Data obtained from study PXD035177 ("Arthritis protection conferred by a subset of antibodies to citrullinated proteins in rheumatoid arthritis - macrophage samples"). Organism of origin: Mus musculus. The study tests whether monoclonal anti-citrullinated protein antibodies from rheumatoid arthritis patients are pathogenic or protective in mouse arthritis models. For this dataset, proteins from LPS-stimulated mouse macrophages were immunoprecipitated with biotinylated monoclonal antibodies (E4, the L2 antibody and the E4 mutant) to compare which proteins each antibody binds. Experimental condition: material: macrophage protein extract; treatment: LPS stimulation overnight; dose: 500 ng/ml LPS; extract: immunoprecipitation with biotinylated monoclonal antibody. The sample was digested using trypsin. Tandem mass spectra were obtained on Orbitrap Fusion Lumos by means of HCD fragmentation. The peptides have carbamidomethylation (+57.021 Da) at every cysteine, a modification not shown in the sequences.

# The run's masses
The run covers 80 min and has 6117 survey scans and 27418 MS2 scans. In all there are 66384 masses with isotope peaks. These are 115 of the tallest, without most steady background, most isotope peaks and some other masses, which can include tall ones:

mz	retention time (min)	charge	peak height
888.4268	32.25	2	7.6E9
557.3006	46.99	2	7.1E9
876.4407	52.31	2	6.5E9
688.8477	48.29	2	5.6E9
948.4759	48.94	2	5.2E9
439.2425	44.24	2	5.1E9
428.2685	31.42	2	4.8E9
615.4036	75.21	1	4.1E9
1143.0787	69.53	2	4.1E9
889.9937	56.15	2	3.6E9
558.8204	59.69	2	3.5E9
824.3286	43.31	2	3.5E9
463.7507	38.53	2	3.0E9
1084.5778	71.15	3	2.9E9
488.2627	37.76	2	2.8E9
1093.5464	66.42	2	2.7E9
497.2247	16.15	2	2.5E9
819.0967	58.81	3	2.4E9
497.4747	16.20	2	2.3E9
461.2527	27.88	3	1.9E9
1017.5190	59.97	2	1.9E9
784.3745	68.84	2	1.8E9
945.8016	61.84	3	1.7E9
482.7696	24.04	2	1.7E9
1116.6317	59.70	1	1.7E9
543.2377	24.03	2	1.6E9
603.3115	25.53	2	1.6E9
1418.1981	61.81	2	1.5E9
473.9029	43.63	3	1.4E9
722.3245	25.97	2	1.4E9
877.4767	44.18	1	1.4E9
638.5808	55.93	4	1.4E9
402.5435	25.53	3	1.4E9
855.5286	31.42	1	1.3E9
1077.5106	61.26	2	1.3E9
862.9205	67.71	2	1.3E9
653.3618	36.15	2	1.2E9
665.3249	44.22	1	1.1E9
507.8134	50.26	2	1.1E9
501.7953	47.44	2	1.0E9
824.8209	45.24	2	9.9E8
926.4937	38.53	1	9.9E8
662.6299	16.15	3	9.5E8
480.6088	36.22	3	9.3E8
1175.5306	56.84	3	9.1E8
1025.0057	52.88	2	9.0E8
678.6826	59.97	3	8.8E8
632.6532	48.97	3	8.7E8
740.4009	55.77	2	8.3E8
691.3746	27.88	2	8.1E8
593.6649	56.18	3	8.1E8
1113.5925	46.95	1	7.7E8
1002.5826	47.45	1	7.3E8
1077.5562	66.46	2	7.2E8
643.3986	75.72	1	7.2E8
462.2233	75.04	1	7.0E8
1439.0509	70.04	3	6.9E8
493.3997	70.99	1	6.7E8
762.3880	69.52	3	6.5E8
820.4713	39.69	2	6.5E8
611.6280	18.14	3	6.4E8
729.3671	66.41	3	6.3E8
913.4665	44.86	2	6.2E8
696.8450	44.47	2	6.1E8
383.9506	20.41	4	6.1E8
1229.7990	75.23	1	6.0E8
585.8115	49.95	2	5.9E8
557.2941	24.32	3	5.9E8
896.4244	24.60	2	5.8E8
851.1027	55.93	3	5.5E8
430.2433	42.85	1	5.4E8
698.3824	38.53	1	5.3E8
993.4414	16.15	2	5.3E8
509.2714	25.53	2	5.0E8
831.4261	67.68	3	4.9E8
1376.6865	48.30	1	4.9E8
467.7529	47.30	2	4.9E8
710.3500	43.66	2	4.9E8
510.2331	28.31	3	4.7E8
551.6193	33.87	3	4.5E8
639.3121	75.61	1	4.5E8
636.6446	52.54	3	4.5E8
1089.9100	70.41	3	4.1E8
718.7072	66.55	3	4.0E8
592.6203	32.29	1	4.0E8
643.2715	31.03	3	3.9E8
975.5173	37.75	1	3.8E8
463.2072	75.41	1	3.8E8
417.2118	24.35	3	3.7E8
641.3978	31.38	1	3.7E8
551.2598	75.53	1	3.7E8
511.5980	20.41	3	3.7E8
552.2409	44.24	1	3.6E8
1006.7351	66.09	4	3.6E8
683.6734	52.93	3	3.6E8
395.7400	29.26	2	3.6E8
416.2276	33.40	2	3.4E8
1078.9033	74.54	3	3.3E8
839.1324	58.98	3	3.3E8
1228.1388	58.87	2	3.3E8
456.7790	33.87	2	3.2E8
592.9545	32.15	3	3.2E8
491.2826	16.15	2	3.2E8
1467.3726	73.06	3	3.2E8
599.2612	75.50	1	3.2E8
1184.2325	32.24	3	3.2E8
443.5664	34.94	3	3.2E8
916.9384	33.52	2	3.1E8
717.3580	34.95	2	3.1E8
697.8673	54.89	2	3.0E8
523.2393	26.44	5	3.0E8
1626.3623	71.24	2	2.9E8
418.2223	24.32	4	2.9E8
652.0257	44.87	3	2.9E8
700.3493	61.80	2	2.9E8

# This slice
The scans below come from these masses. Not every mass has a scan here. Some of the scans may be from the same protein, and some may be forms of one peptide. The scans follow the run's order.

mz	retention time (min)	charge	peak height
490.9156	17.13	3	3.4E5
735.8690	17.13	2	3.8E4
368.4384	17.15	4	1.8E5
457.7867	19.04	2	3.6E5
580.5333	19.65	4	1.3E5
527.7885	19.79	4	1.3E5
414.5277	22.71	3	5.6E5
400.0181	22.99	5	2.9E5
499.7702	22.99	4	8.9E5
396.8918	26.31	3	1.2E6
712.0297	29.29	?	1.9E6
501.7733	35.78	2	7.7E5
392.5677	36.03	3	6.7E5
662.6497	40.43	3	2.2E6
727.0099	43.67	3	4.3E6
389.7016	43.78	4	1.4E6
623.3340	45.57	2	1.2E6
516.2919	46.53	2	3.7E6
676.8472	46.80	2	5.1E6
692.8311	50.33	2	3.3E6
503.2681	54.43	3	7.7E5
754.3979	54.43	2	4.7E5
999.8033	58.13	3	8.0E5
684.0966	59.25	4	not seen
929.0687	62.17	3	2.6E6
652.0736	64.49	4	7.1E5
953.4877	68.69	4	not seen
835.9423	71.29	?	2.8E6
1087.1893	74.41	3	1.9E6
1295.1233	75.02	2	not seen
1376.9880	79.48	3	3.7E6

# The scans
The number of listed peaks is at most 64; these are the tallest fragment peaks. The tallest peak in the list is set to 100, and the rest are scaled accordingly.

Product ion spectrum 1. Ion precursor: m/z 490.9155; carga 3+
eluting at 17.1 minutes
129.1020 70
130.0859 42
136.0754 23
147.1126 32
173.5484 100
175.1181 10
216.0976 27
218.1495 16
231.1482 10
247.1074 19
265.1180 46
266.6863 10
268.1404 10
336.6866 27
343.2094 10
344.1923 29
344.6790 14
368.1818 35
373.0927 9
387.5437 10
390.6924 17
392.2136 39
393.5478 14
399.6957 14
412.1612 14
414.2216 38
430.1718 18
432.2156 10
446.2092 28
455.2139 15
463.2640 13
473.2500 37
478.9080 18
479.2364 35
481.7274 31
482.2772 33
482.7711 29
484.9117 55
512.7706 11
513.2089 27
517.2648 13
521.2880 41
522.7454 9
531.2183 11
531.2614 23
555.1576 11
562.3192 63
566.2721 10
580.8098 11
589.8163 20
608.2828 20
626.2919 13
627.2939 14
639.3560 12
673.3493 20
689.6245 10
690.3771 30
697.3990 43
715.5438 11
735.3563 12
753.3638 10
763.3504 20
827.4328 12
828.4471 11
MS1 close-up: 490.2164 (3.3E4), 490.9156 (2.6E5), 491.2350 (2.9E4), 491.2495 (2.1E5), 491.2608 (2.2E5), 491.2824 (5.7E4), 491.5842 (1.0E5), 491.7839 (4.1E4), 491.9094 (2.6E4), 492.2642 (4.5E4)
Assigned peaks: {"147.1126": "y1", "218.1495": "y2", "392.2136": "y4", "562.3192": "y6", "690.3771": "y7", "827.4328": "y8", "414.2216": "y8^2+", "521.2880": "y10^2+", "589.8163": "y11^2+", "393.5478": "y11^3+", "430.1718": "b3", "531.2183": "b4", "455.2139": "b7^2+", "627.2939": "b11^2+", "129.1020": "y1-H2O", "130.0859": "y1-NH3", "673.3493": "y7-NH3", "336.6866": "y7-H2O^2+", "512.7706": "y10-NH3^2+", "580.8098": "y11-H2O^2+", "412.1612": "b3-H2O", "513.2089": "b4-H2O", "626.2919": "b5-H2O", "763.3504": "b6-H2O", "446.2092": "b7-H2O^2+", "481.7274": "b8-H2O^2+", "531.2614": "b9-H2O^2+", "265.1180": "a2", "484.9117": "prec-H2O^3+", "136.0754": "Y immonium"}
Likeliest peptide: EYHTLHQAVSSAK, probability 99%
Protein: E3 ubiquitin-protein ligase RNF213 (Rnf213, E9Q555)

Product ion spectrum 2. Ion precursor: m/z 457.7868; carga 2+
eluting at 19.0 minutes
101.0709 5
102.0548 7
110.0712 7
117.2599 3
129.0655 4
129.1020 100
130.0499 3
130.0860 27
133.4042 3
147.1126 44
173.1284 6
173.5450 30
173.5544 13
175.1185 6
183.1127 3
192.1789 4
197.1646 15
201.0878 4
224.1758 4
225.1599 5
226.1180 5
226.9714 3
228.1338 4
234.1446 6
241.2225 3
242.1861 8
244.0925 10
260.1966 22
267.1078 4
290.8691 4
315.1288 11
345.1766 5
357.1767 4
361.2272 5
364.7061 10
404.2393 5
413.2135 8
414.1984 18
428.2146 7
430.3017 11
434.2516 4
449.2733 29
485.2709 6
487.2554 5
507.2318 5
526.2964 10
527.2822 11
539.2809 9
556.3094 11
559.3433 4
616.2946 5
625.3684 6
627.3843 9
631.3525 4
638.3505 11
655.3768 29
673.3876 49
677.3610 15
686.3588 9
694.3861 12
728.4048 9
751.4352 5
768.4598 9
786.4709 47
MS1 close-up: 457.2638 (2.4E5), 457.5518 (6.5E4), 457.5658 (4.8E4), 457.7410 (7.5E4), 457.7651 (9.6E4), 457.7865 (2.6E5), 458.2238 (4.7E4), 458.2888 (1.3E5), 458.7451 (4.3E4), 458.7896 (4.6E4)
Assigned peaks: {"147.1126": "y1", "260.1966": "y2", "430.3017": "y4", "559.3433": "y5", "673.3876": "y6", "786.4709": "y7", "242.1861": "b2", "485.2709": "b4", "556.3094": "b5", "655.3768": "b6", "768.4598": "b7", "129.1020": "y1-H2O", "130.0860": "y1-NH3", "224.1758": "b2-H2O", "225.1599": "b2-NH3", "539.2809": "b5-NH3", "638.3505": "b6-NH3", "751.4352": "b7-NH3", "627.3843": "a6", "449.2733": "prec-NH3^2+", "201.0878": "internal EA", "228.1338": "internal LN", "244.0925": "internal NE", "315.1288": "internal NEA", "357.1767": "internal LNE", "414.1984": "internal NEAV", "428.2146": "internal LNEA", "102.0548": "E immonium"}
Likeliest peptide: KLNEAVIK, probability 99%
Protein: E3 ubiquitin-protein ligase RNF213 (Rnf213, E9Q555)

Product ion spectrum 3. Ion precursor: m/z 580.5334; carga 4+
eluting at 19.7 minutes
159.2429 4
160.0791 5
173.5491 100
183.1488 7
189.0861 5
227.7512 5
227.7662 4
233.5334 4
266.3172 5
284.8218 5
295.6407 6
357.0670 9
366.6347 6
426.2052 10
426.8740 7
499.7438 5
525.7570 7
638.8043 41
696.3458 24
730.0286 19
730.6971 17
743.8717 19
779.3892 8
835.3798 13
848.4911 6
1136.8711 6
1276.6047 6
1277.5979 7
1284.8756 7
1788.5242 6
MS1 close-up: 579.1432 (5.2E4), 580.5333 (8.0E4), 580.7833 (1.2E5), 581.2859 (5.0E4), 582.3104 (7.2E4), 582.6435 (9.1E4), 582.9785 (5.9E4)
Assigned peaks: {"835.3798": "y8", "525.7570": "y10^2+", "1276.6047": "y12", "638.8043": "y12^2+", "426.2052": "y12^3+", "743.8717": "y14^2+", "779.3892": "y15^2+", "696.3458": "y20^3+", "730.0286": "y21^3+", "1277.5979": "y12 iso1"}
Likeliest peptide: MTDASQKAPLPESKGETSGQEK, probability 90%
Protein: E3 ubiquitin-protein ligase RNF213 (Rnf213, E9Q555)

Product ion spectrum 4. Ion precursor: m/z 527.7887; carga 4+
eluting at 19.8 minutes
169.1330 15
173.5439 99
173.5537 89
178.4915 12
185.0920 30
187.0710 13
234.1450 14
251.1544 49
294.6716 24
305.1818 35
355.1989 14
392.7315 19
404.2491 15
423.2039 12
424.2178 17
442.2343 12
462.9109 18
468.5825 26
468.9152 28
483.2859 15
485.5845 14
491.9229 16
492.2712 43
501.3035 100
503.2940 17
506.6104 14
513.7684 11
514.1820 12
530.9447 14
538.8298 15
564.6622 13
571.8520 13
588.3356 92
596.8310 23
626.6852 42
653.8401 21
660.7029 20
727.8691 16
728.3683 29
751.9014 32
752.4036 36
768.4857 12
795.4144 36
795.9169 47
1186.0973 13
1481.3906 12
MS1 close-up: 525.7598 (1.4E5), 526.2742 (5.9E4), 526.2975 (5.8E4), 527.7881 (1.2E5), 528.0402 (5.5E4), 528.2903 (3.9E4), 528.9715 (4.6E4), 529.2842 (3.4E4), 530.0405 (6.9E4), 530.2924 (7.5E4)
Assigned peaks: {"234.1450": "y2", "305.1818": "y3", "404.2491": "y4", "501.3035": "y5", "251.1544": "y5^2+", "588.3356": "y6", "294.6716": "y6^2+", "392.7315": "y8^2+", "564.6622": "y16^3+", "626.6852": "y18^3+", "442.2343": "b12^3+", "514.1820": "b5-H2O", "653.8401": "b12-H2O^2+", "751.9014": "b14-H2O^2+", "795.4144": "b15-H2O^2+", "795.9169": "b15-NH3^2+", "185.0920": "internal PS", "187.0710": "internal GE", "355.1989": "internal SPVA", "752.4036": "b14-H2O^2+ iso1"}
Likeliest peptide: ETGEDVRKPKPSPVSPVASK, probability 90%
Protein: E3 ubiquitin-protein ligase RNF213 (Rnf213, E9Q555)

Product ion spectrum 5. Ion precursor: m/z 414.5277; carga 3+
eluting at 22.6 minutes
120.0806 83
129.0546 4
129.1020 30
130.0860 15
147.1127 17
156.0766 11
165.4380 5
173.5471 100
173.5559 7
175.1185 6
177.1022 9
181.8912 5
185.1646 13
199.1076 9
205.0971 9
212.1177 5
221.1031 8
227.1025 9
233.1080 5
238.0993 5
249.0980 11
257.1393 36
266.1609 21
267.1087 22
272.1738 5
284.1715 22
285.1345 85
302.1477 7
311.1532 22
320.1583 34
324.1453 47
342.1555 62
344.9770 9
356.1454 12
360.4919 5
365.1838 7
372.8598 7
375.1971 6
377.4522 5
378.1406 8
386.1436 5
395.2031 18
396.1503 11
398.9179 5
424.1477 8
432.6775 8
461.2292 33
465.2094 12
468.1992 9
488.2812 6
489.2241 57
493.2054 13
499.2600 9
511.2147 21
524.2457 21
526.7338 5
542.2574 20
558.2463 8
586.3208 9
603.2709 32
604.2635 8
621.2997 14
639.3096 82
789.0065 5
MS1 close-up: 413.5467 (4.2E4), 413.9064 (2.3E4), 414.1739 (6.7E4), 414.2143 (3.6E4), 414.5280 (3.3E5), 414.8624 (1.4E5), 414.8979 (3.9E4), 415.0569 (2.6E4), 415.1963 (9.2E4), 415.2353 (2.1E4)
Assigned peaks: {"147.1127": "y1", "284.1715": "y2", "542.2574": "y4", "639.3096": "y5", "320.1583": "y5^2+", "285.1345": "b2", "342.1555": "b3", "489.2241": "b4", "603.2709": "b5", "129.1020": "y1-H2O", "130.0860": "y1-NH3", "266.1609": "y2-H2O", "395.2031": "y3-H2O", "524.2457": "y4-H2O", "621.2997": "y5-H2O", "311.1532": "y5-H2O^2+", "324.1453": "b3-H2O", "257.1393": "a2", "461.2292": "a4", "177.1022": "internal FG-CO", "199.1076": "internal PE-CO", "205.0971": "internal FG", "227.1025": "internal PE", "249.0980": "internal EH-H2O", "267.1087": "internal EH", "356.1454": "internal PEE", "378.1406": "internal EEH-H2O", "396.1503": "internal EEH", "493.2054": "internal PEEH", "120.0806": "F immonium"}
Likeliest peptide: HFGFNPEEHK, probability 99%
Protein: E3 ubiquitin-protein ligase RNF213 (Rnf213, E9Q555)

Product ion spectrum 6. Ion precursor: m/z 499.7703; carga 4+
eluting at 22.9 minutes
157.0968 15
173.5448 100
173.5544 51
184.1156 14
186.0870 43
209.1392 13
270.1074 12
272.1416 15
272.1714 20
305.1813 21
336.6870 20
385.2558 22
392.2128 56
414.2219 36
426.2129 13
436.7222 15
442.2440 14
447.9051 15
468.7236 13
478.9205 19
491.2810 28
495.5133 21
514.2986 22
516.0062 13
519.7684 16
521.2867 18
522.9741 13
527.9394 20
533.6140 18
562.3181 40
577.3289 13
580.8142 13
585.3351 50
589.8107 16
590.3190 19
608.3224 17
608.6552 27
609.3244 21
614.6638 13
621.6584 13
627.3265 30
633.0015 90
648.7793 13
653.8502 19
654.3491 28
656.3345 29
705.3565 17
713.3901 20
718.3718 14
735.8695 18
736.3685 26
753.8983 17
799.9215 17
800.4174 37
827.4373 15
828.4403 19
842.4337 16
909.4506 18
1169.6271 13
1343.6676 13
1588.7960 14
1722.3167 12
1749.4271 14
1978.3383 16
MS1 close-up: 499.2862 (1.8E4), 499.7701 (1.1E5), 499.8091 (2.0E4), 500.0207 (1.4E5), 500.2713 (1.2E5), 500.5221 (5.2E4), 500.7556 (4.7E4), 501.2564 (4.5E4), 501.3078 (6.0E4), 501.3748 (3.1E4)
Against scan 1, the neutral mass is about 525.33 Da heavier. The peaks in common include scan 1's y4, y6, y8, y8^2+, y10^2+ and y11^2+.
Assigned peaks: {"305.1813": "y3", "392.2128": "y4", "491.2810": "y5", "562.3181": "y6", "827.4373": "y8", "414.2219": "y8^2+", "521.2867": "y10^2+", "589.8107": "y11^2+", "447.9051": "y12^3+", "735.8695": "y13^2+", "799.9215": "y14^2+", "533.6140": "y14^3+", "633.0015": "y17^3+", "157.0968": "b2", "1169.6271": "b10", "653.8502": "b11^2+", "478.9205": "b12^3+", "336.6870": "y7-H2O^2+", "580.8142": "y11-H2O^2+", "519.7684": "b9-H2O^2+", "495.5133": "prec-NH3^4+", "654.3491": "b11^2+ iso1", "736.3685": "y13^2+ iso1"}
Likeliest peptide: VGQIKEYHTLHQAVSSAK, probability 99%
Protein: E3 ubiquitin-protein ligase RNF213 (Rnf213, E9Q555)

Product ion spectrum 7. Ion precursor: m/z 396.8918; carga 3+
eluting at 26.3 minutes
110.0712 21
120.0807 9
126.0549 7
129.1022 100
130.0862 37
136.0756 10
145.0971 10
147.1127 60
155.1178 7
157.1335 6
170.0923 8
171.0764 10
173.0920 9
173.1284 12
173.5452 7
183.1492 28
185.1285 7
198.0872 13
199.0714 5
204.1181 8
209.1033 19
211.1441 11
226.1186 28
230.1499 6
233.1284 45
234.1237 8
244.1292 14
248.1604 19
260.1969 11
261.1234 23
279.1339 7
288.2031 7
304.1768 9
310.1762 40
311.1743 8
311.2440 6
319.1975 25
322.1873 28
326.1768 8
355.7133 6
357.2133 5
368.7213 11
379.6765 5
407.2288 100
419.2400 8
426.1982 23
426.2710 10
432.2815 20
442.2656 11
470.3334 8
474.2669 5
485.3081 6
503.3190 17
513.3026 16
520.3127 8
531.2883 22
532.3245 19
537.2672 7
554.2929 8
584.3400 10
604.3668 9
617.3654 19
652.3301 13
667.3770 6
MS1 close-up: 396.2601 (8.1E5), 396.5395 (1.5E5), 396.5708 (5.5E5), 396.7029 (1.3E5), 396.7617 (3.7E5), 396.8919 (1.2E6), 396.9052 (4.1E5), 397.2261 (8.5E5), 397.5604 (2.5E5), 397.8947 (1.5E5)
Assigned peaks: {"147.1127": "y1", "310.1762": "y2", "407.2288": "y3", "204.1181": "y3^2+", "520.3127": "y4", "617.3654": "y5", "129.1022": "y1-H2O", "130.0862": "y1-NH3", "198.0872": "b2-H2O", "199.0714": "b2-NH3", "311.1743": "b3-H2O", "426.1982": "b4-H2O", "554.2929": "b5-H2O", "652.3301": "b6-NH3", "326.1768": "b6-H2O^2+", "357.2133": "internal LDK", "136.0756": "Y immonium"}
Likeliest peptide: QSLDKPIPYK, probability 99%
Protein: E3 ubiquitin-protein ligase RNF213 (Rnf213, E9Q555)
Probable second peptide in the scan: HAIPIIK/2 at m/z 396.26, with b2 209.1033, y2 260.1969, b3 322.1873, b4 419.2400, y4 470.3334, b5 532.3245

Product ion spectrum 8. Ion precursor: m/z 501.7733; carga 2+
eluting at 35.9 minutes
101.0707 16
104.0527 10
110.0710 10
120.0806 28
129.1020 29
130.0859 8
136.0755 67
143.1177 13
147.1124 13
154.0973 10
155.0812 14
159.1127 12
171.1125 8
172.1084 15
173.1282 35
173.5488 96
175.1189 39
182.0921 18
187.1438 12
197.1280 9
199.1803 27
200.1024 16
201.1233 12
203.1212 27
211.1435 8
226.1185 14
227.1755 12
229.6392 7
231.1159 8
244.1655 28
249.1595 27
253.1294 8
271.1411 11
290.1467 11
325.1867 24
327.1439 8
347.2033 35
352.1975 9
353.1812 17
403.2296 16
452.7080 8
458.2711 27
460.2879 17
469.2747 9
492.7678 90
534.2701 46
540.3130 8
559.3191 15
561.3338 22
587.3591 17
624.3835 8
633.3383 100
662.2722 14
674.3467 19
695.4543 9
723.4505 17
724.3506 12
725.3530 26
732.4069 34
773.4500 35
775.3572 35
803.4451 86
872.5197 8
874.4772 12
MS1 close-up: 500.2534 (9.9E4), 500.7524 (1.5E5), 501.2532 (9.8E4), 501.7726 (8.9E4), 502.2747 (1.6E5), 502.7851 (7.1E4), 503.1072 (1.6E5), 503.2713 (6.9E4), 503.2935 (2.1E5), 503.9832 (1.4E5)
Assigned peaks: {"175.1189": "y1", "290.1467": "y2", "403.2296": "y3", "534.2701": "y4", "633.3383": "y5", "732.4069": "y6", "803.4451": "y7", "874.4772": "y8", "200.1024": "b2", "271.1411": "b3", "469.2747": "b5", "182.0921": "b2-H2O", "253.1294": "b3-H2O", "352.1975": "b4-H2O", "353.1812": "b4-NH3", "101.0707": "a1", "172.1084": "a2", "492.7678": "prec-H2O^2+", "104.0527": "M immonium"}
Likeliest peptide: QAAVVMLDR, probability 99%
Protein: E3 ubiquitin-protein ligase RNF213 (Rnf213, E9Q555)

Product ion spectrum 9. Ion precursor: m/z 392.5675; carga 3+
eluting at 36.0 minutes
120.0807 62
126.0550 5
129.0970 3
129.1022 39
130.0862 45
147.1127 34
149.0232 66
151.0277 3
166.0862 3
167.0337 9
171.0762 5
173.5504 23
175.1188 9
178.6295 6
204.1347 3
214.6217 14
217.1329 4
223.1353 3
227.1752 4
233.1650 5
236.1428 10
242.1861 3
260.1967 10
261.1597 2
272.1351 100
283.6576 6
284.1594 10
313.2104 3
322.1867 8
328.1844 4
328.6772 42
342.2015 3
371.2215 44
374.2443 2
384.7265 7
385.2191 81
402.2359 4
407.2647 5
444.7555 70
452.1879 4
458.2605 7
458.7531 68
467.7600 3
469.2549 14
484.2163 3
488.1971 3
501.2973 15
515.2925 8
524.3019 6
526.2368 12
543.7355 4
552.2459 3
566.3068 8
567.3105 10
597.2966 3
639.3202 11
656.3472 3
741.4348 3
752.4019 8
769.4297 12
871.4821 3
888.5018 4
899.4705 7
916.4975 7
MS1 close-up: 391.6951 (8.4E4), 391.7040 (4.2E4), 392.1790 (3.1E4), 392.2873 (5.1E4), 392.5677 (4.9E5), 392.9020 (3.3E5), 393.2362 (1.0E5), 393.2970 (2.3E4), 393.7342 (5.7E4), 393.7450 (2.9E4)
Assigned peaks: {"147.1127": "y1", "260.1967": "y2", "407.2647": "y3", "204.1347": "y3^2+", "313.2104": "b2", "214.6217": "b3^2+", "272.1351": "b4^2+", "656.3472": "b5", "328.6772": "b5^2+", "769.4297": "b6", "385.2191": "b6^2+", "916.4975": "b7", "458.7531": "b7^2+", "515.2925": "b8^2+", "129.1022": "y1-H2O", "130.0862": "y1-NH3", "242.1861": "y2-H2O", "501.2973": "y8-H2O^2+", "526.2368": "b4-NH3", "639.3202": "b5-NH3", "752.4019": "b6-NH3", "899.4705": "b7-NH3", "741.4348": "a6", "888.5018": "a7", "227.1752": "internal LL", "233.1650": "internal LF-CO", "261.1597": "internal LF", "342.2015": "internal DLL", "374.2443": "internal LLF", "120.0807": "F immonium"}
Likeliest peptide: RRDDLLFLK, probability 99%
Protein: E3 ubiquitin-protein ligase RNF213 (Rnf213, E9Q555)

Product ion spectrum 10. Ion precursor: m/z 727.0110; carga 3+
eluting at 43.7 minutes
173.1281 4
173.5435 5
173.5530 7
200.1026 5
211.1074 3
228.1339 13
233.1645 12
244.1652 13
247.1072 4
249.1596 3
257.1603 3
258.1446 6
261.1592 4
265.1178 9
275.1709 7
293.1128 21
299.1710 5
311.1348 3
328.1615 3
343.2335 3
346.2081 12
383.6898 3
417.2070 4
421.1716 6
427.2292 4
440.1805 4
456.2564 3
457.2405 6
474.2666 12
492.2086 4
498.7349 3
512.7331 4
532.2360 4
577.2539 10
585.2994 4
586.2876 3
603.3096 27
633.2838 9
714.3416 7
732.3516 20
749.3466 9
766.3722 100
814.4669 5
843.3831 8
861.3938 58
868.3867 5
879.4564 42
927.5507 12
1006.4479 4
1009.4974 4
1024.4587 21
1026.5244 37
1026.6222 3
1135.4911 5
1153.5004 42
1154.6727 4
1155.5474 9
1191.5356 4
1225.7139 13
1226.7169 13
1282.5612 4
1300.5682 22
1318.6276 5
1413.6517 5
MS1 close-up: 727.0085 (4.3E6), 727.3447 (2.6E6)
Assigned peaks: {"275.1709": "y2", "346.2081": "y3", "474.2666": "y4", "603.3096": "y5", "766.3722": "y6", "383.6898": "y6^2+", "879.4564": "y7", "1026.5244": "y8", "1318.6276": "y10", "417.2070": "b5", "532.2360": "b6", "633.2838": "b7", "732.3516": "b8", "861.3938": "b9", "1024.4587": "b10", "512.7331": "b10^2+", "1153.5004": "b11", "577.2539": "b11^2+", "1300.5682": "b12", "1413.6517": "b13", "257.1603": "y2-H2O", "258.1446": "y2-NH3", "456.2564": "y4-H2O", "457.2405": "y4-NH3", "585.2994": "y5-H2O", "586.2876": "y5-NH3", "749.3466": "y6-NH3", "1009.4974": "y8-NH3", "200.1026": "b5-H2O^2+", "714.3416": "b8-H2O", "843.3831": "b9-H2O", "1006.4479": "b10-H2O", "1135.4911": "b11-H2O", "1282.5612": "b12-H2O", "233.1645": "internal FI-CO", "261.1592": "internal FI", "265.1178": "internal EY-CO", "293.1128": "internal EY", "328.1615": "internal QAQ", "421.1716": "internal YEQ", "440.1805": "internal YEF", "492.2086": "internal YEQA"}
Likeliest peptide: GGSSKDTVEYEFIYEQAQK, probability 99%
Protein: E3 ubiquitin-protein ligase RNF213 (Rnf213, E9Q555)

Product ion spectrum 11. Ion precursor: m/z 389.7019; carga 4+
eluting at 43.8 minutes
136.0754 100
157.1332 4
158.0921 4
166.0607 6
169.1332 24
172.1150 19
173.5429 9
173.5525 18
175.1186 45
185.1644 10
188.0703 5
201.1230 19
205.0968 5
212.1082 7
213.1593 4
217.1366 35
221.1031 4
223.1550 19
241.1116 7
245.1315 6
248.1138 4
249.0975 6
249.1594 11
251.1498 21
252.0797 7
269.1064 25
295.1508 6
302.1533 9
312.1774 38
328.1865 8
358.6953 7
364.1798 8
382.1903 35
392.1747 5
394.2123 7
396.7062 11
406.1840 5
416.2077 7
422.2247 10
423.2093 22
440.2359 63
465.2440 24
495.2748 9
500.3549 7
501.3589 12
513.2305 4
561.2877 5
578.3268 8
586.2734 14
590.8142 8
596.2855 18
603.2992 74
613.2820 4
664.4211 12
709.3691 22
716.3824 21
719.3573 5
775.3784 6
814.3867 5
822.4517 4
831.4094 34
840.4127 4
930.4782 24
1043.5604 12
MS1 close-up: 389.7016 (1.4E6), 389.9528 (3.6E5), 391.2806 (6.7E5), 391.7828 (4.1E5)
Assigned peaks: {"175.1186": "y1", "312.1774": "y2", "440.2359": "y3", "603.2992": "y4", "302.1533": "y4^2+", "716.3824": "y5", "358.6953": "y5^2+", "831.4094": "y6", "416.2077": "y6^2+", "930.4782": "y7", "1043.5604": "y8", "590.8142": "y9^2+", "394.2123": "y9^3+", "245.1315": "b2", "513.2305": "b4", "840.4127": "b7", "158.0921": "y1-NH3", "295.1508": "y2-NH3", "422.2247": "y3-H2O", "423.2093": "y3-NH3", "212.1082": "y3-NH3^2+", "586.2734": "y4-NH3", "814.3867": "y6-NH3", "248.1138": "b4-H2O^2+", "217.1366": "a2", "185.1644": "internal LV-CO", "213.1593": "internal LV", "223.1550": "internal HL-CO", "241.1116": "internal MH-CO", "251.1498": "internal HL", "269.1064": "internal MH", "328.1865": "internal LVD", "382.1903": "internal LMH", "465.2440": "internal HLVD", "495.2748": "internal LMHL", "136.0754": "Y immonium"}
Likeliest peptide: MLMHLVDIYQHR, probability 99%
Protein: E3 ubiquitin-protein ligase RNF213 (Rnf213, E9Q555)

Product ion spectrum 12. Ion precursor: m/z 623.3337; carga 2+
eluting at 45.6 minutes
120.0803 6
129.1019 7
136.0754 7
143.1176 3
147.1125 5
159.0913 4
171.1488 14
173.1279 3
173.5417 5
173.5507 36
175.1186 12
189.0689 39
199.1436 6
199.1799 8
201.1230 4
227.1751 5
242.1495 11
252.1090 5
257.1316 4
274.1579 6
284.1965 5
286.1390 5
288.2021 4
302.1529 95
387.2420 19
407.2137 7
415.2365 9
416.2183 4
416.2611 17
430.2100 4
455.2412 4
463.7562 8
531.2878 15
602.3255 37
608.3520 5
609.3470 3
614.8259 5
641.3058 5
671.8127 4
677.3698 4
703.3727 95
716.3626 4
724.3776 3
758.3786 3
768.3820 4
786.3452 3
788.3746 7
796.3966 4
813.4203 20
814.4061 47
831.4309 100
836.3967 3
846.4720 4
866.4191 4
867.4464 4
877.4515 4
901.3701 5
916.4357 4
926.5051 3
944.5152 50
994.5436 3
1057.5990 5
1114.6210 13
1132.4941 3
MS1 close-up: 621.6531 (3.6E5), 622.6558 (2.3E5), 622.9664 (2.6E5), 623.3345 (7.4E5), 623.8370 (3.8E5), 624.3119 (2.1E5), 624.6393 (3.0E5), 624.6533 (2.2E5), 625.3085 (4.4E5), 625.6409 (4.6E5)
Assigned peaks: {"175.1186": "y1", "288.2021": "y2", "416.2611": "y3", "531.2878": "y4", "602.3255": "y5", "703.3727": "y6", "831.4309": "y7", "416.2183": "y7^2+", "944.5152": "y8", "1057.5990": "y9", "1114.6210": "y10", "189.0689": "b2", "302.1529": "b3", "415.2365": "b4", "813.4203": "y7-H2O", "814.4061": "y7-NH3", "407.2137": "y7-H2O^2+", "926.5051": "y8-H2O", "463.7562": "y8-H2O^2+", "274.1579": "a3", "387.2420": "a4", "614.8259": "prec-NH3^2+", "199.1799": "internal LI-CO", "227.1751": "internal LI", "242.1495": "internal IQ", "284.1965": "internal GLI"}
Likeliest peptide: MGLIQTADQLR, probability 99%
Protein: Tyrosine-protein phosphatase non-receptor type 1 (Ptpn1, P35821)

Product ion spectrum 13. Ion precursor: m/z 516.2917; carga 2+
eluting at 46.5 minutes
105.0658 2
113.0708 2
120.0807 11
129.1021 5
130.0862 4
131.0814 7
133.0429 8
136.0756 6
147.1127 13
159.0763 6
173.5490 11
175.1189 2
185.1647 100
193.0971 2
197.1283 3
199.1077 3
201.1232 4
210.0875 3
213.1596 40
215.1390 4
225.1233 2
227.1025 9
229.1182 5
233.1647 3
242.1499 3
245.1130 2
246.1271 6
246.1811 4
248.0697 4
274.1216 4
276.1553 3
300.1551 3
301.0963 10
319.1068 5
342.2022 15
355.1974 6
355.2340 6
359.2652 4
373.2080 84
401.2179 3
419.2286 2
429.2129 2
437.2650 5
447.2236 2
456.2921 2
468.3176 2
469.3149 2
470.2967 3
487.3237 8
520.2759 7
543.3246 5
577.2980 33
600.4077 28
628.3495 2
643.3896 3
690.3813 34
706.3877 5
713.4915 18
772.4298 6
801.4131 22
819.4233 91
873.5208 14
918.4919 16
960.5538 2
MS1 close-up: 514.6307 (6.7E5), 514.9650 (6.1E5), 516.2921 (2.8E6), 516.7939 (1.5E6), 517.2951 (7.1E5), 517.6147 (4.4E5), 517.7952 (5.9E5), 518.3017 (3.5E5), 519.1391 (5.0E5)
Assigned peaks: {"147.1127": "y1", "276.1553": "y2", "373.2080": "y3", "520.2759": "y4", "577.2980": "y5", "690.3813": "y6", "819.4233": "y7", "918.4919": "y8", "213.1596": "b2", "342.2022": "b3", "129.1021": "y1-H2O", "130.0862": "y1-NH3", "355.1974": "y3-H2O", "801.4131": "y7-H2O", "185.1647": "a2", "199.1077": "internal PE-CO", "201.1232": "internal VE-CO", "227.1025": "internal PE", "229.1182": "internal VE", "300.1551": "internal EIG", "447.2236": "internal EIGF", "120.0807": "F immonium"}
Likeliest peptide: LVEIGFPEK, probability 99%
Protein: E3 ubiquitin-protein ligase RNF213 (Rnf213, E9Q555)

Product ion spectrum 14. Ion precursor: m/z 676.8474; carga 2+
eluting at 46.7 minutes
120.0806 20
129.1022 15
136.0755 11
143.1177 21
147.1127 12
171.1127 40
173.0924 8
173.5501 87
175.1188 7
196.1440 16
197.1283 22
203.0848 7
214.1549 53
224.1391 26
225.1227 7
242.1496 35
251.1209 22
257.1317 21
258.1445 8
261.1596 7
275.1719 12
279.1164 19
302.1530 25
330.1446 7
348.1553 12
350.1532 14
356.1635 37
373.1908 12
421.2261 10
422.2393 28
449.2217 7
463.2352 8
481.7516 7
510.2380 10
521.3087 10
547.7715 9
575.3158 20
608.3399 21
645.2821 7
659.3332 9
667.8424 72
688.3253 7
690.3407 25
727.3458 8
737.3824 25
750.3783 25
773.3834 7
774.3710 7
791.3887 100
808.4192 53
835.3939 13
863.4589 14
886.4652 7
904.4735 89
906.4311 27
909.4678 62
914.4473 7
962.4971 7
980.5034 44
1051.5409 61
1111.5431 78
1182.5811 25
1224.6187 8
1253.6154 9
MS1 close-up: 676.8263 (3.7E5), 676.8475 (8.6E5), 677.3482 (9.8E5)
Assigned peaks: {"147.1127": "y1", "275.1719": "y2", "422.2393": "y3", "521.3087": "y4", "608.3399": "y5", "737.3824": "y6", "808.4192": "y7", "909.4678": "y8", "980.5034": "y9", "1111.5431": "y10", "1224.6187": "y11", "242.1496": "b2", "373.1908": "b3", "129.1022": "y1-H2O", "258.1445": "y2-NH3", "791.3887": "y7-NH3", "962.4971": "y9-H2O", "481.7516": "y9-H2O^2+", "224.1391": "b2-H2O", "225.1227": "b2-NH3", "356.1635": "b3-NH3", "727.3458": "b7-H2O", "214.1549": "a2", "667.8424": "prec-H2O^2+", "173.0924": "internal AT", "203.0848": "internal MA", "120.0806": "F immonium"}
Likeliest peptide: QLMATAESVFQK, probability 99%
Protein: E3 ubiquitin-protein ligase RNF213 (Rnf213, E9Q555)

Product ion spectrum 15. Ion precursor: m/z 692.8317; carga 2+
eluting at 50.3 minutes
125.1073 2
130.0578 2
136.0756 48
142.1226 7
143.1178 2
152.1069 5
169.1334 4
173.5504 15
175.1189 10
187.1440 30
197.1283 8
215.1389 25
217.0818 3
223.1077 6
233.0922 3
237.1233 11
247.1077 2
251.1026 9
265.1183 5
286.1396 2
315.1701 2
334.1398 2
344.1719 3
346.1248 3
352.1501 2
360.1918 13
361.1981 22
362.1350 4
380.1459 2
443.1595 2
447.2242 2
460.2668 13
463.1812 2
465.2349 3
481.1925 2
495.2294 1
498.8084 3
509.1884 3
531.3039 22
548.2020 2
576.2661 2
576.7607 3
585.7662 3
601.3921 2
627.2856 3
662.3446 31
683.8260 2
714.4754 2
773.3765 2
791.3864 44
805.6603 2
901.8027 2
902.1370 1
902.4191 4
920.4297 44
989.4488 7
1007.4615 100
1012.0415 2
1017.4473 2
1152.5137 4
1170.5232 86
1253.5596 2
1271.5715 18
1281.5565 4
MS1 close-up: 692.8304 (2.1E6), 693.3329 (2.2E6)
Assigned peaks: {"175.1189": "y1", "361.1981": "y2", "460.2668": "y3", "531.3039": "y4", "662.3446": "y5", "791.3864": "y6", "920.4297": "y7", "1007.4615": "y8", "1170.5232": "y9", "585.7662": "y9^2+", "1271.5715": "y10", "215.1389": "b2", "465.2349": "b4", "344.1719": "y2-NH3", "773.3765": "y6-H2O", "902.4191": "y7-H2O", "989.4488": "y8-H2O", "495.2294": "y8-H2O^2+", "1152.5137": "y9-H2O", "576.7607": "y9-H2O^2+", "1253.5596": "y10-H2O", "627.2856": "y10-H2O^2+", "197.1283": "b2-H2O", "360.1918": "b3-H2O", "447.2242": "b4-H2O", "576.2661": "b5-H2O", "187.1440": "a2", "683.8260": "prec-H2O^2+", "217.0818": "internal SE", "223.1077": "internal YS-CO", "233.0922": "internal YS-H2O", "237.1233": "internal TY-CO", "247.1077": "internal TY-H2O", "251.1026": "internal YS", "265.1183": "internal TY", "334.1398": "internal TYS-H2O", "346.1248": "internal SEE", "352.1501": "internal TYS", "362.1350": "internal YSE-H2O", "380.1459": "internal YSE", "481.1925": "internal TYSE", "509.1884": "internal YSEE", "136.0756": "Y immonium"}
Likeliest peptide: LTYSEEMAVWR, probability 99%
Protein: E3 ubiquitin-protein ligase RNF213 (Rnf213, E9Q555)

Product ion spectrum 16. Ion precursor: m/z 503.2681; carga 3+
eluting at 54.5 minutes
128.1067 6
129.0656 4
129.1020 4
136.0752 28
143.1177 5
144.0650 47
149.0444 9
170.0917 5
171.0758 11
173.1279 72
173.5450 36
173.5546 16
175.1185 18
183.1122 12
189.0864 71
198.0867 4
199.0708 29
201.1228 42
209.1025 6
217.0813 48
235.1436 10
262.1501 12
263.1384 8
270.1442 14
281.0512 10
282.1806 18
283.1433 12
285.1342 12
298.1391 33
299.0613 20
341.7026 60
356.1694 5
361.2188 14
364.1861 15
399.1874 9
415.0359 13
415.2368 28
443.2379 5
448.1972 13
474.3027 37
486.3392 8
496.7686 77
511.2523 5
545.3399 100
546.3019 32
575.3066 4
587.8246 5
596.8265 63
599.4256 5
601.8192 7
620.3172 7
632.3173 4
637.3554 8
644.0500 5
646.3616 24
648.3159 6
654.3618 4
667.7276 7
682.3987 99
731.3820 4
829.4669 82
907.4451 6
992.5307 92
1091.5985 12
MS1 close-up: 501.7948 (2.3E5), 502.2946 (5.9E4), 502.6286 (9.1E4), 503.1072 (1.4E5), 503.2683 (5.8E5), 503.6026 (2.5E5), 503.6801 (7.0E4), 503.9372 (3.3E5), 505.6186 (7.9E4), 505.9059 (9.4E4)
Assigned peaks: {"175.1185": "y1", "262.1501": "y2", "361.2188": "y3", "474.3027": "y4", "545.3399": "y5", "682.3987": "y6", "341.7026": "y6^2+", "829.4669": "y7", "415.2368": "y7^2+", "992.5307": "y8", "496.7686": "y8^2+", "1091.5985": "y9", "546.3019": "y9^2+", "596.8265": "y10^2+", "646.3616": "y11^2+", "217.0813": "b2", "587.8246": "y10-H2O^2+", "637.3554": "y11-H2O^2+", "199.0708": "b2-H2O", "298.1391": "b3-H2O", "399.1874": "b4-H2O", "189.0864": "a2", "173.1279": "internal TV-CO", "183.1122": "internal TV-H2O", "201.1228": "internal TV", "209.1025": "internal HA", "235.1436": "internal VY-CO", "263.1384": "internal VY", "285.1342": "internal FH", "356.1694": "internal FHA", "364.1861": "internal TVY", "448.1972": "internal YFH", "511.2523": "internal TVYF", "136.0752": "Y immonium"}
Likeliest peptide: DTVTVYFHAIVSR, probability 99%
Protein: E3 ubiquitin-protein ligase RNF213 (Rnf213, E9Q555)

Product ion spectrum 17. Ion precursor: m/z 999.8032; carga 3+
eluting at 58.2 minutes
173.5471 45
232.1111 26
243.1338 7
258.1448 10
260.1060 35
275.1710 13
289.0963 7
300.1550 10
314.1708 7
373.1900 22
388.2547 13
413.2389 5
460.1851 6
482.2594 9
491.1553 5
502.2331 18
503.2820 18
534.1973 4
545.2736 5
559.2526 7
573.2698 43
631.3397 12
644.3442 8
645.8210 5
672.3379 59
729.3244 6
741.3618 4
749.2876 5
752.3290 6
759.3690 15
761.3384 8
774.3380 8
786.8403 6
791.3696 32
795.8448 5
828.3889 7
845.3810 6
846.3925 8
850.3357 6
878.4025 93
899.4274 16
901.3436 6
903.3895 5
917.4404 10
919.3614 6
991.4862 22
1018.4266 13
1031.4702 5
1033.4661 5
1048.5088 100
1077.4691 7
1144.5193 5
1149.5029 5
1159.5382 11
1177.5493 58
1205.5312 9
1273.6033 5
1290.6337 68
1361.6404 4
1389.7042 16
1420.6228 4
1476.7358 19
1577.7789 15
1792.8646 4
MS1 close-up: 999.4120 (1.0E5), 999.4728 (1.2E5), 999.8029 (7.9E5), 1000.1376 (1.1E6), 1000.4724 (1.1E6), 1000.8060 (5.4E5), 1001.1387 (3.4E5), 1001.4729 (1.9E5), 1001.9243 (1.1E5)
Assigned peaks: {"275.1710": "y2", "388.2547": "y3", "503.2820": "y4", "631.3397": "y5", "791.3696": "y6", "878.4025": "y7", "991.4862": "y8", "1048.5088": "y9", "1177.5493": "y10", "1290.6337": "y11", "645.8210": "y11^2+", "1389.7042": "y12", "1476.7358": "y13", "1577.7789": "y14", "1792.8646": "y16", "260.1060": "b2", "373.1900": "b3", "502.2331": "b4", "573.2698": "b5", "672.3379": "b6", "759.3690": "b7", "917.4404": "b9", "1077.4691": "b10", "1205.5312": "b11", "1420.6228": "b13", "258.1448": "y2-NH3", "774.3380": "y6-NH3", "1159.5382": "y10-H2O", "1273.6033": "y11-NH3", "741.3618": "b7-H2O", "828.3889": "b8-H2O", "899.4274": "b9-H2O", "232.1111": "a2", "545.2736": "a5", "644.3442": "a6", "243.1338": "internal IE", "289.0963": "internal CQ", "300.1550": "internal EAV", "314.1708": "internal IEA", "413.2389": "internal VIEA", "491.1553": "internal SCQD"}
Likeliest peptide: CVIEAVSSACQSQTSVLEGLSCQDLQK, probability 99%
Protein: E3 ubiquitin-protein ligase RNF213 (Rnf213, E9Q555)

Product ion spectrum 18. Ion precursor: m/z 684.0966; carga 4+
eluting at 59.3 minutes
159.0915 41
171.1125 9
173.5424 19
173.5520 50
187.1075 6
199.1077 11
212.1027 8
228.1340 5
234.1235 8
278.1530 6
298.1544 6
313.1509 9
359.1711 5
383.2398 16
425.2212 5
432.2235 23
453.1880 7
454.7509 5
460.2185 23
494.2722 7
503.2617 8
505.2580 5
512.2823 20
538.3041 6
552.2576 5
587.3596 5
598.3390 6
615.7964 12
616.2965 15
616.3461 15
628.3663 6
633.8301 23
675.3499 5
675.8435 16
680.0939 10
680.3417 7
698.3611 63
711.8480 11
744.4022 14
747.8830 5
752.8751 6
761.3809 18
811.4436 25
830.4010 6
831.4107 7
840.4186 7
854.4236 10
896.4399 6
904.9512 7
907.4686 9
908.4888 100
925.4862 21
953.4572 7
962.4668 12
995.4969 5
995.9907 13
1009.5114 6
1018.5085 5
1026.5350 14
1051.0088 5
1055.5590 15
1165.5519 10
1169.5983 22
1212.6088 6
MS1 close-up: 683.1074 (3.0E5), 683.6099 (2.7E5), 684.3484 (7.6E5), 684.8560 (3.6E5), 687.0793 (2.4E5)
Assigned peaks: {"383.2398": "y3", "512.2823": "y4", "698.3611": "y5", "811.4436": "y6", "925.4862": "y7", "1026.5350": "y8", "1212.6088": "y9", "995.4969": "y15^2+", "503.2617": "b4", "616.3461": "b5", "744.4022": "b6", "907.4686": "b7", "1165.5519": "b9", "711.8480": "b11^2+", "761.3809": "b12^2+", "854.4236": "b13^2+", "904.9512": "b14^2+", "1018.5085": "b16^2+", "494.2722": "y4-H2O", "1009.5114": "y8-NH3", "505.2580": "y8-NH3^2+", "1051.0088": "y16-NH3^2+", "298.1544": "b2-NH3", "598.3390": "b5-H2O", "752.8751": "b12-NH3^2+", "896.4399": "b14-NH3^2+", "953.4572": "b15-NH3^2+", "228.1340": "internal NL", "453.1880": "internal WEH", "552.2576": "internal WEHV", "159.0915": "W immonium"}
Likeliest peptide: KWTSLQYEEKEVWTNLWEHVK, probability 99%
Protein: E3 ubiquitin-protein ligase RNF213 (Rnf213, E9Q555)

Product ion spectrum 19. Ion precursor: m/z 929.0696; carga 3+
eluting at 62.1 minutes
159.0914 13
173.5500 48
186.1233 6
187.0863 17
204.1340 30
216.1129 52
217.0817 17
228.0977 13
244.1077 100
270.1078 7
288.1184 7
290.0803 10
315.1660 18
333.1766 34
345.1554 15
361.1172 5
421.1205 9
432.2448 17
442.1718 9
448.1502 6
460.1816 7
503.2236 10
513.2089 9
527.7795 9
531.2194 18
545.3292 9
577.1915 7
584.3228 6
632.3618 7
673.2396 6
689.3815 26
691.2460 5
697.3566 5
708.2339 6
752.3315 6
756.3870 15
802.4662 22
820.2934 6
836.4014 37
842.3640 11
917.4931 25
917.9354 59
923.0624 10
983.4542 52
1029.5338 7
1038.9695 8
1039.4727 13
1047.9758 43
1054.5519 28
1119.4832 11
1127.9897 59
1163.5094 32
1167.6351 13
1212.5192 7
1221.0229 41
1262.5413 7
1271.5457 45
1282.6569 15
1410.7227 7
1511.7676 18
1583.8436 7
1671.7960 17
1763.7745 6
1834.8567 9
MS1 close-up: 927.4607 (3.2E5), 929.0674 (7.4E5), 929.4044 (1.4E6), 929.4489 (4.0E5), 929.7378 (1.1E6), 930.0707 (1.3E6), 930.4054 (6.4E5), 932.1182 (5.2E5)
Assigned peaks: {"204.1340": "y2", "333.1766": "y3", "432.2448": "y4", "545.3292": "y5", "632.3618": "y6", "689.3815": "y7", "802.4662": "y8", "917.4931": "y9", "1054.5519": "y10", "527.7795": "y10^2+", "1167.6351": "y11", "584.3228": "y11^2+", "1282.6569": "y12", "1410.7227": "y13", "1511.7676": "y14", "756.3870": "y14^2+", "1671.7960": "y15", "836.4014": "y15^2+", "1834.8567": "y16", "917.9354": "y16^2+", "983.4542": "y17^2+", "1047.9758": "y18^2+", "1127.9897": "y19^2+", "1163.5094": "y20^2+", "1221.0229": "y21^2+", "1271.5457": "y22^2+", "244.1077": "b2", "345.1554": "b3", "460.1816": "b4", "531.2194": "b5", "691.2460": "b6", "820.2934": "b7", "186.1233": "y2-H2O", "315.1660": "y3-H2O", "697.3566": "y13-NH3^2+", "1038.9695": "y18-H2O^2+", "1119.4832": "y19-NH3^2+", "1212.5192": "y21-NH3^2+", "1262.5413": "y22-H2O^2+", "442.1718": "b4-H2O", "513.2089": "b5-H2O", "673.2396": "b6-H2O", "216.1129": "a2", "503.2236": "a5", "923.0624": "prec-H2O^3+", "217.0817": "internal TD", "270.1078": "internal TDA-H2O", "288.1184": "internal TDA", "290.0803": "internal CE", "361.1172": "internal ACE", "421.1205": "internal CEM", "448.1502": "internal TDAC", "159.0914": "W immonium", "1039.4727": "y18-H2O^2+ iso1"}
Likeliest peptide: GWTDACEMYCTQDLHDLGSLVEGK, probability 99%
Protein: E3 ubiquitin-protein ligase RNF213 (Rnf213, E9Q555)

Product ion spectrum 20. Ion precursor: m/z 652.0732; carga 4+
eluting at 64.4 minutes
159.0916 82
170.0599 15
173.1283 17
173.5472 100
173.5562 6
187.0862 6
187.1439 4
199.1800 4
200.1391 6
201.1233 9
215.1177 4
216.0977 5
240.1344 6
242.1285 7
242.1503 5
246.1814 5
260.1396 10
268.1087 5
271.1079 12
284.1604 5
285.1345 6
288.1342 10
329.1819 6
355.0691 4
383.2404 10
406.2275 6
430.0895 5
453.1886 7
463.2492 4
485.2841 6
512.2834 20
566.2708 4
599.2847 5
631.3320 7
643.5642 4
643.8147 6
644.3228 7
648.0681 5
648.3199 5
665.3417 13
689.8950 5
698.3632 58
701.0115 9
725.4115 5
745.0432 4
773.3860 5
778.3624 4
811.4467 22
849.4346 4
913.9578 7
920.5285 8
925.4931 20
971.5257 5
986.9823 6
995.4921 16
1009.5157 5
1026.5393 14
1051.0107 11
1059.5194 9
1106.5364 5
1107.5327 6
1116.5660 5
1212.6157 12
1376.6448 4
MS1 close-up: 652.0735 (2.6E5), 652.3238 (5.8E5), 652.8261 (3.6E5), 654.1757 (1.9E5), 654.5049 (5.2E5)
Relative to scan 18, the neutral mass is about 128.09 Da lighter. Shared peaks include scan 18's y3, y4, y5, y6, y7, y8, y9 and y15^2+.
Assigned peaks: {"246.1814": "y2", "383.2404": "y3", "512.2834": "y4", "698.3632": "y5", "811.4467": "y6", "406.2275": "y6^2+", "925.4931": "y7", "463.2492": "y7^2+", "1026.5393": "y8", "1212.6157": "y9", "849.4346": "y13^2+", "913.9578": "y14^2+", "995.4921": "y15^2+", "1059.5194": "y16^2+", "773.3860": "y18^3+", "288.1342": "b2", "1009.5157": "y8-NH3", "986.9823": "y15-NH3^2+", "1051.0107": "y16-NH3^2+", "599.2847": "b5-NH3", "1376.6448": "b11-NH3", "260.1396": "a2", "173.1283": "internal SL-CO", "201.1233": "internal SL", "216.0977": "internal TN", "242.1503": "internal LQ", "329.1819": "internal SLQ", "453.1886": "internal WEH", "566.2708": "internal LWEH", "159.0916": "W immonium"}
Likeliest peptide: WTSLQYEEKEVWTNLWEHVK, probability 99%
Protein: E3 ubiquitin-protein ligase RNF213 (Rnf213, E9Q555)

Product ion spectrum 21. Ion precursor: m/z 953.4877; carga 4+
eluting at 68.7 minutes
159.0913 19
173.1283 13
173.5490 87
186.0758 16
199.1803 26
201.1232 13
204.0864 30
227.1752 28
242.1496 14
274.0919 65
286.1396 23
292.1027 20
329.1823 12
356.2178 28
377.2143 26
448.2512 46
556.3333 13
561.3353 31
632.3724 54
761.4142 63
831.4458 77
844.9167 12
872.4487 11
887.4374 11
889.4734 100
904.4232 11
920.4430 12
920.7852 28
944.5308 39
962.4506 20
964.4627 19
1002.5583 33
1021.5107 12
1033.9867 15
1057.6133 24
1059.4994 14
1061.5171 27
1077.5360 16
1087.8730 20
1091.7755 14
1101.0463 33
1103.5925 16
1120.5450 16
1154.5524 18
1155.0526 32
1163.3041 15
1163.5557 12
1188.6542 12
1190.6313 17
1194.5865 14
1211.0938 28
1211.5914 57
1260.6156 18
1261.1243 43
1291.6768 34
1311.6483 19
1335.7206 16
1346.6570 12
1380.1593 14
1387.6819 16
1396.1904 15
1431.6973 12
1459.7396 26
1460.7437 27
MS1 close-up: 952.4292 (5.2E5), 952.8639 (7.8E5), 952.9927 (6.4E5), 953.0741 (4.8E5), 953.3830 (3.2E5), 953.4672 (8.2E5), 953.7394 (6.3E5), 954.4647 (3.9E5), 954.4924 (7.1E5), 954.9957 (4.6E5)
Assigned peaks: {"377.2143": "y3", "448.2512": "y4", "561.3353": "y5", "632.3724": "y6", "761.4142": "y7", "889.4734": "y8", "1002.5583": "y9", "1190.6313": "y11", "1291.6768": "y12", "227.1752": "b2", "356.2178": "b3", "556.3333": "b5", "1346.6570": "b13", "1459.7396": "b14", "1154.5524": "b21^2+", "1211.0938": "b22^2+", "872.4487": "y8-NH3", "1396.1904": "b26-H2O^2+", "199.1803": "a2", "173.1283": "internal LS-CO", "201.1232": "internal LS", "242.1496": "internal LQ", "1155.0526": "b21^2+ iso1", "1211.5914": "b22^2+ iso1", "1460.7437": "b14 iso1"}
Likeliest peptide: LLELSPPGHTDEGLPEKSYEDLVTSTLQEALATTR, probability 99%
Protein: E3 ubiquitin-protein ligase RNF213 (Rnf213, E9Q555)

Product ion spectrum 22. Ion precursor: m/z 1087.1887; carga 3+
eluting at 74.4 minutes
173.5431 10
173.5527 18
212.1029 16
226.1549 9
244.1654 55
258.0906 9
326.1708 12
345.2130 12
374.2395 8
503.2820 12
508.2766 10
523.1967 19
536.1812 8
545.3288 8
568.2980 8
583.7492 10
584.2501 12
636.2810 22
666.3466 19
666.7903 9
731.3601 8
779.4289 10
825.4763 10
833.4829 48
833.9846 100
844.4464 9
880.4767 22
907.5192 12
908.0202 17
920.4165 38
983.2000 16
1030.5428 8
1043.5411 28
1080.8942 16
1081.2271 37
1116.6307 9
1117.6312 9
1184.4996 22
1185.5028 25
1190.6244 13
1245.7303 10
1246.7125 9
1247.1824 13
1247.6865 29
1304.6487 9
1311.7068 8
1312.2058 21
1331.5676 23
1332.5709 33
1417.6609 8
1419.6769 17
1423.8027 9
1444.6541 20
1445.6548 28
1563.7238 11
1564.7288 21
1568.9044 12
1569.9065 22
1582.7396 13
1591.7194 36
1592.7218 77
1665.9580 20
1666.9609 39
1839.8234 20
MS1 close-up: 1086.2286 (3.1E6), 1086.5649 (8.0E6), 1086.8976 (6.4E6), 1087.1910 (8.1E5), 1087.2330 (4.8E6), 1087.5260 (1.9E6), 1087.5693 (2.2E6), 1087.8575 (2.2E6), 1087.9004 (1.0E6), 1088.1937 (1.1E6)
Assigned peaks: {"374.2395": "y3", "503.2820": "y4", "666.3466": "y5", "779.4289": "y6", "880.4767": "y7", "1043.5411": "y8", "1304.6487": "y10", "1419.6769": "y11", "1582.7396": "y12", "1839.8234": "y14", "920.4165": "y14^2+", "1030.5428": "b9", "1564.7288": "y12-H2O", "508.2766": "b5-H2O"}
Likeliest peptide: VSLPEVLEYLYNPCYDNFYTLYENLK, probability 90%
Protein: E3 ubiquitin-protein ligase RNF213 (Rnf213, E9Q555)

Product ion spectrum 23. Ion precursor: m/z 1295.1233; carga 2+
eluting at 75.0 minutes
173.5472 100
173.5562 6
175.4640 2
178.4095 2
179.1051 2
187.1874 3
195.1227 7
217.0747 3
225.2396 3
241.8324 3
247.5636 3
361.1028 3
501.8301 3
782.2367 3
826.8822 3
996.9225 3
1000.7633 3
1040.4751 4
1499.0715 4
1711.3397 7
Assigned peaks: nothing assigned
Likeliest peptide: unknown

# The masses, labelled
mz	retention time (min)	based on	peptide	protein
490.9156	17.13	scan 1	EYHTLHQAVSSAK	Rnf213
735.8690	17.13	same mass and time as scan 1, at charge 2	EYHTLHQAVSSAK	Rnf213
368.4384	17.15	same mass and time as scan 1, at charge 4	EYHTLHQAVSSAK	Rnf213
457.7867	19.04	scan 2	KLNEAVIK	Rnf213
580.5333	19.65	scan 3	MTDASQKAPLPESKGETSGQEK	Rnf213
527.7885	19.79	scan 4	ETGEDVRKPKPSPVSPVASK	Rnf213
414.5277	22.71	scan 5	HFGFNPEEHK	Rnf213
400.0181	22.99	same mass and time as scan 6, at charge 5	VGQIKEYHTLHQAVSSAK	Rnf213
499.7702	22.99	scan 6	VGQIKEYHTLHQAVSSAK	Rnf213
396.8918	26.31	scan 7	QSLDKPIPYK	Rnf213
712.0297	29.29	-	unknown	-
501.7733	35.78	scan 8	QAAVVMLDR	Rnf213
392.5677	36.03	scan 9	RRDDLLFLK	Rnf213
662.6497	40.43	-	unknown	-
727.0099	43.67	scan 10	GGSSKDTVEYEFIYEQAQK	Rnf213
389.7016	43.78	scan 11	MLMHLVDIYQHR	Rnf213
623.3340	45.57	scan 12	MGLIQTADQLR	Ptpn1
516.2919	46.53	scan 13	LVEIGFPEK	Rnf213
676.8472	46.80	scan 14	QLMATAESVFQK	Rnf213
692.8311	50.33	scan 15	LTYSEEMAVWR	Rnf213
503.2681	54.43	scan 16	DTVTVYFHAIVSR	Rnf213
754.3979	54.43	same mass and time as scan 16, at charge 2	DTVTVYFHAIVSR	Rnf213
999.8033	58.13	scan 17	CVIEAVSSACQSQTSVLEGLSCQDLQK	Rnf213
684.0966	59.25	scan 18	KWTSLQYEEKEVWTNLWEHVK	Rnf213
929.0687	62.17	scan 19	GWTDACEMYCTQDLHDLGSLVEGK	Rnf213
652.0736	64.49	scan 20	WTSLQYEEKEVWTNLWEHVK	Rnf213
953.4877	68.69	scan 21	LLELSPPGHTDEGLPEKSYEDLVTSTLQEALATTR	Rnf213
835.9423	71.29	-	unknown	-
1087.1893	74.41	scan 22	VSLPEVLEYLYNPCYDNFYTLYENLK	Rnf213
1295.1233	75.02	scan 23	unknown	-
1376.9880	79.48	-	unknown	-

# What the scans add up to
- Scans 1, 2, 3, 4, 5, 6, 7, 8, 9, 10, 11, 13, 14, 15, 16, 17, 18, 19, 20, 21 and 22: 21 peptides of E3 ubiquitin-protein ligase RNF213 (Rnf213, E9Q555). These scans cover residues 221-242, 260-279, 346-368, 381-404, 410-419, 425-443, 500-508, 547-567, 793-804, 848-882, 903-913, 915-923, 971-997, 1057-1068, 1120-1128, 1167-1174, 1232-1257 and 1303-1320 of its 5148 residues.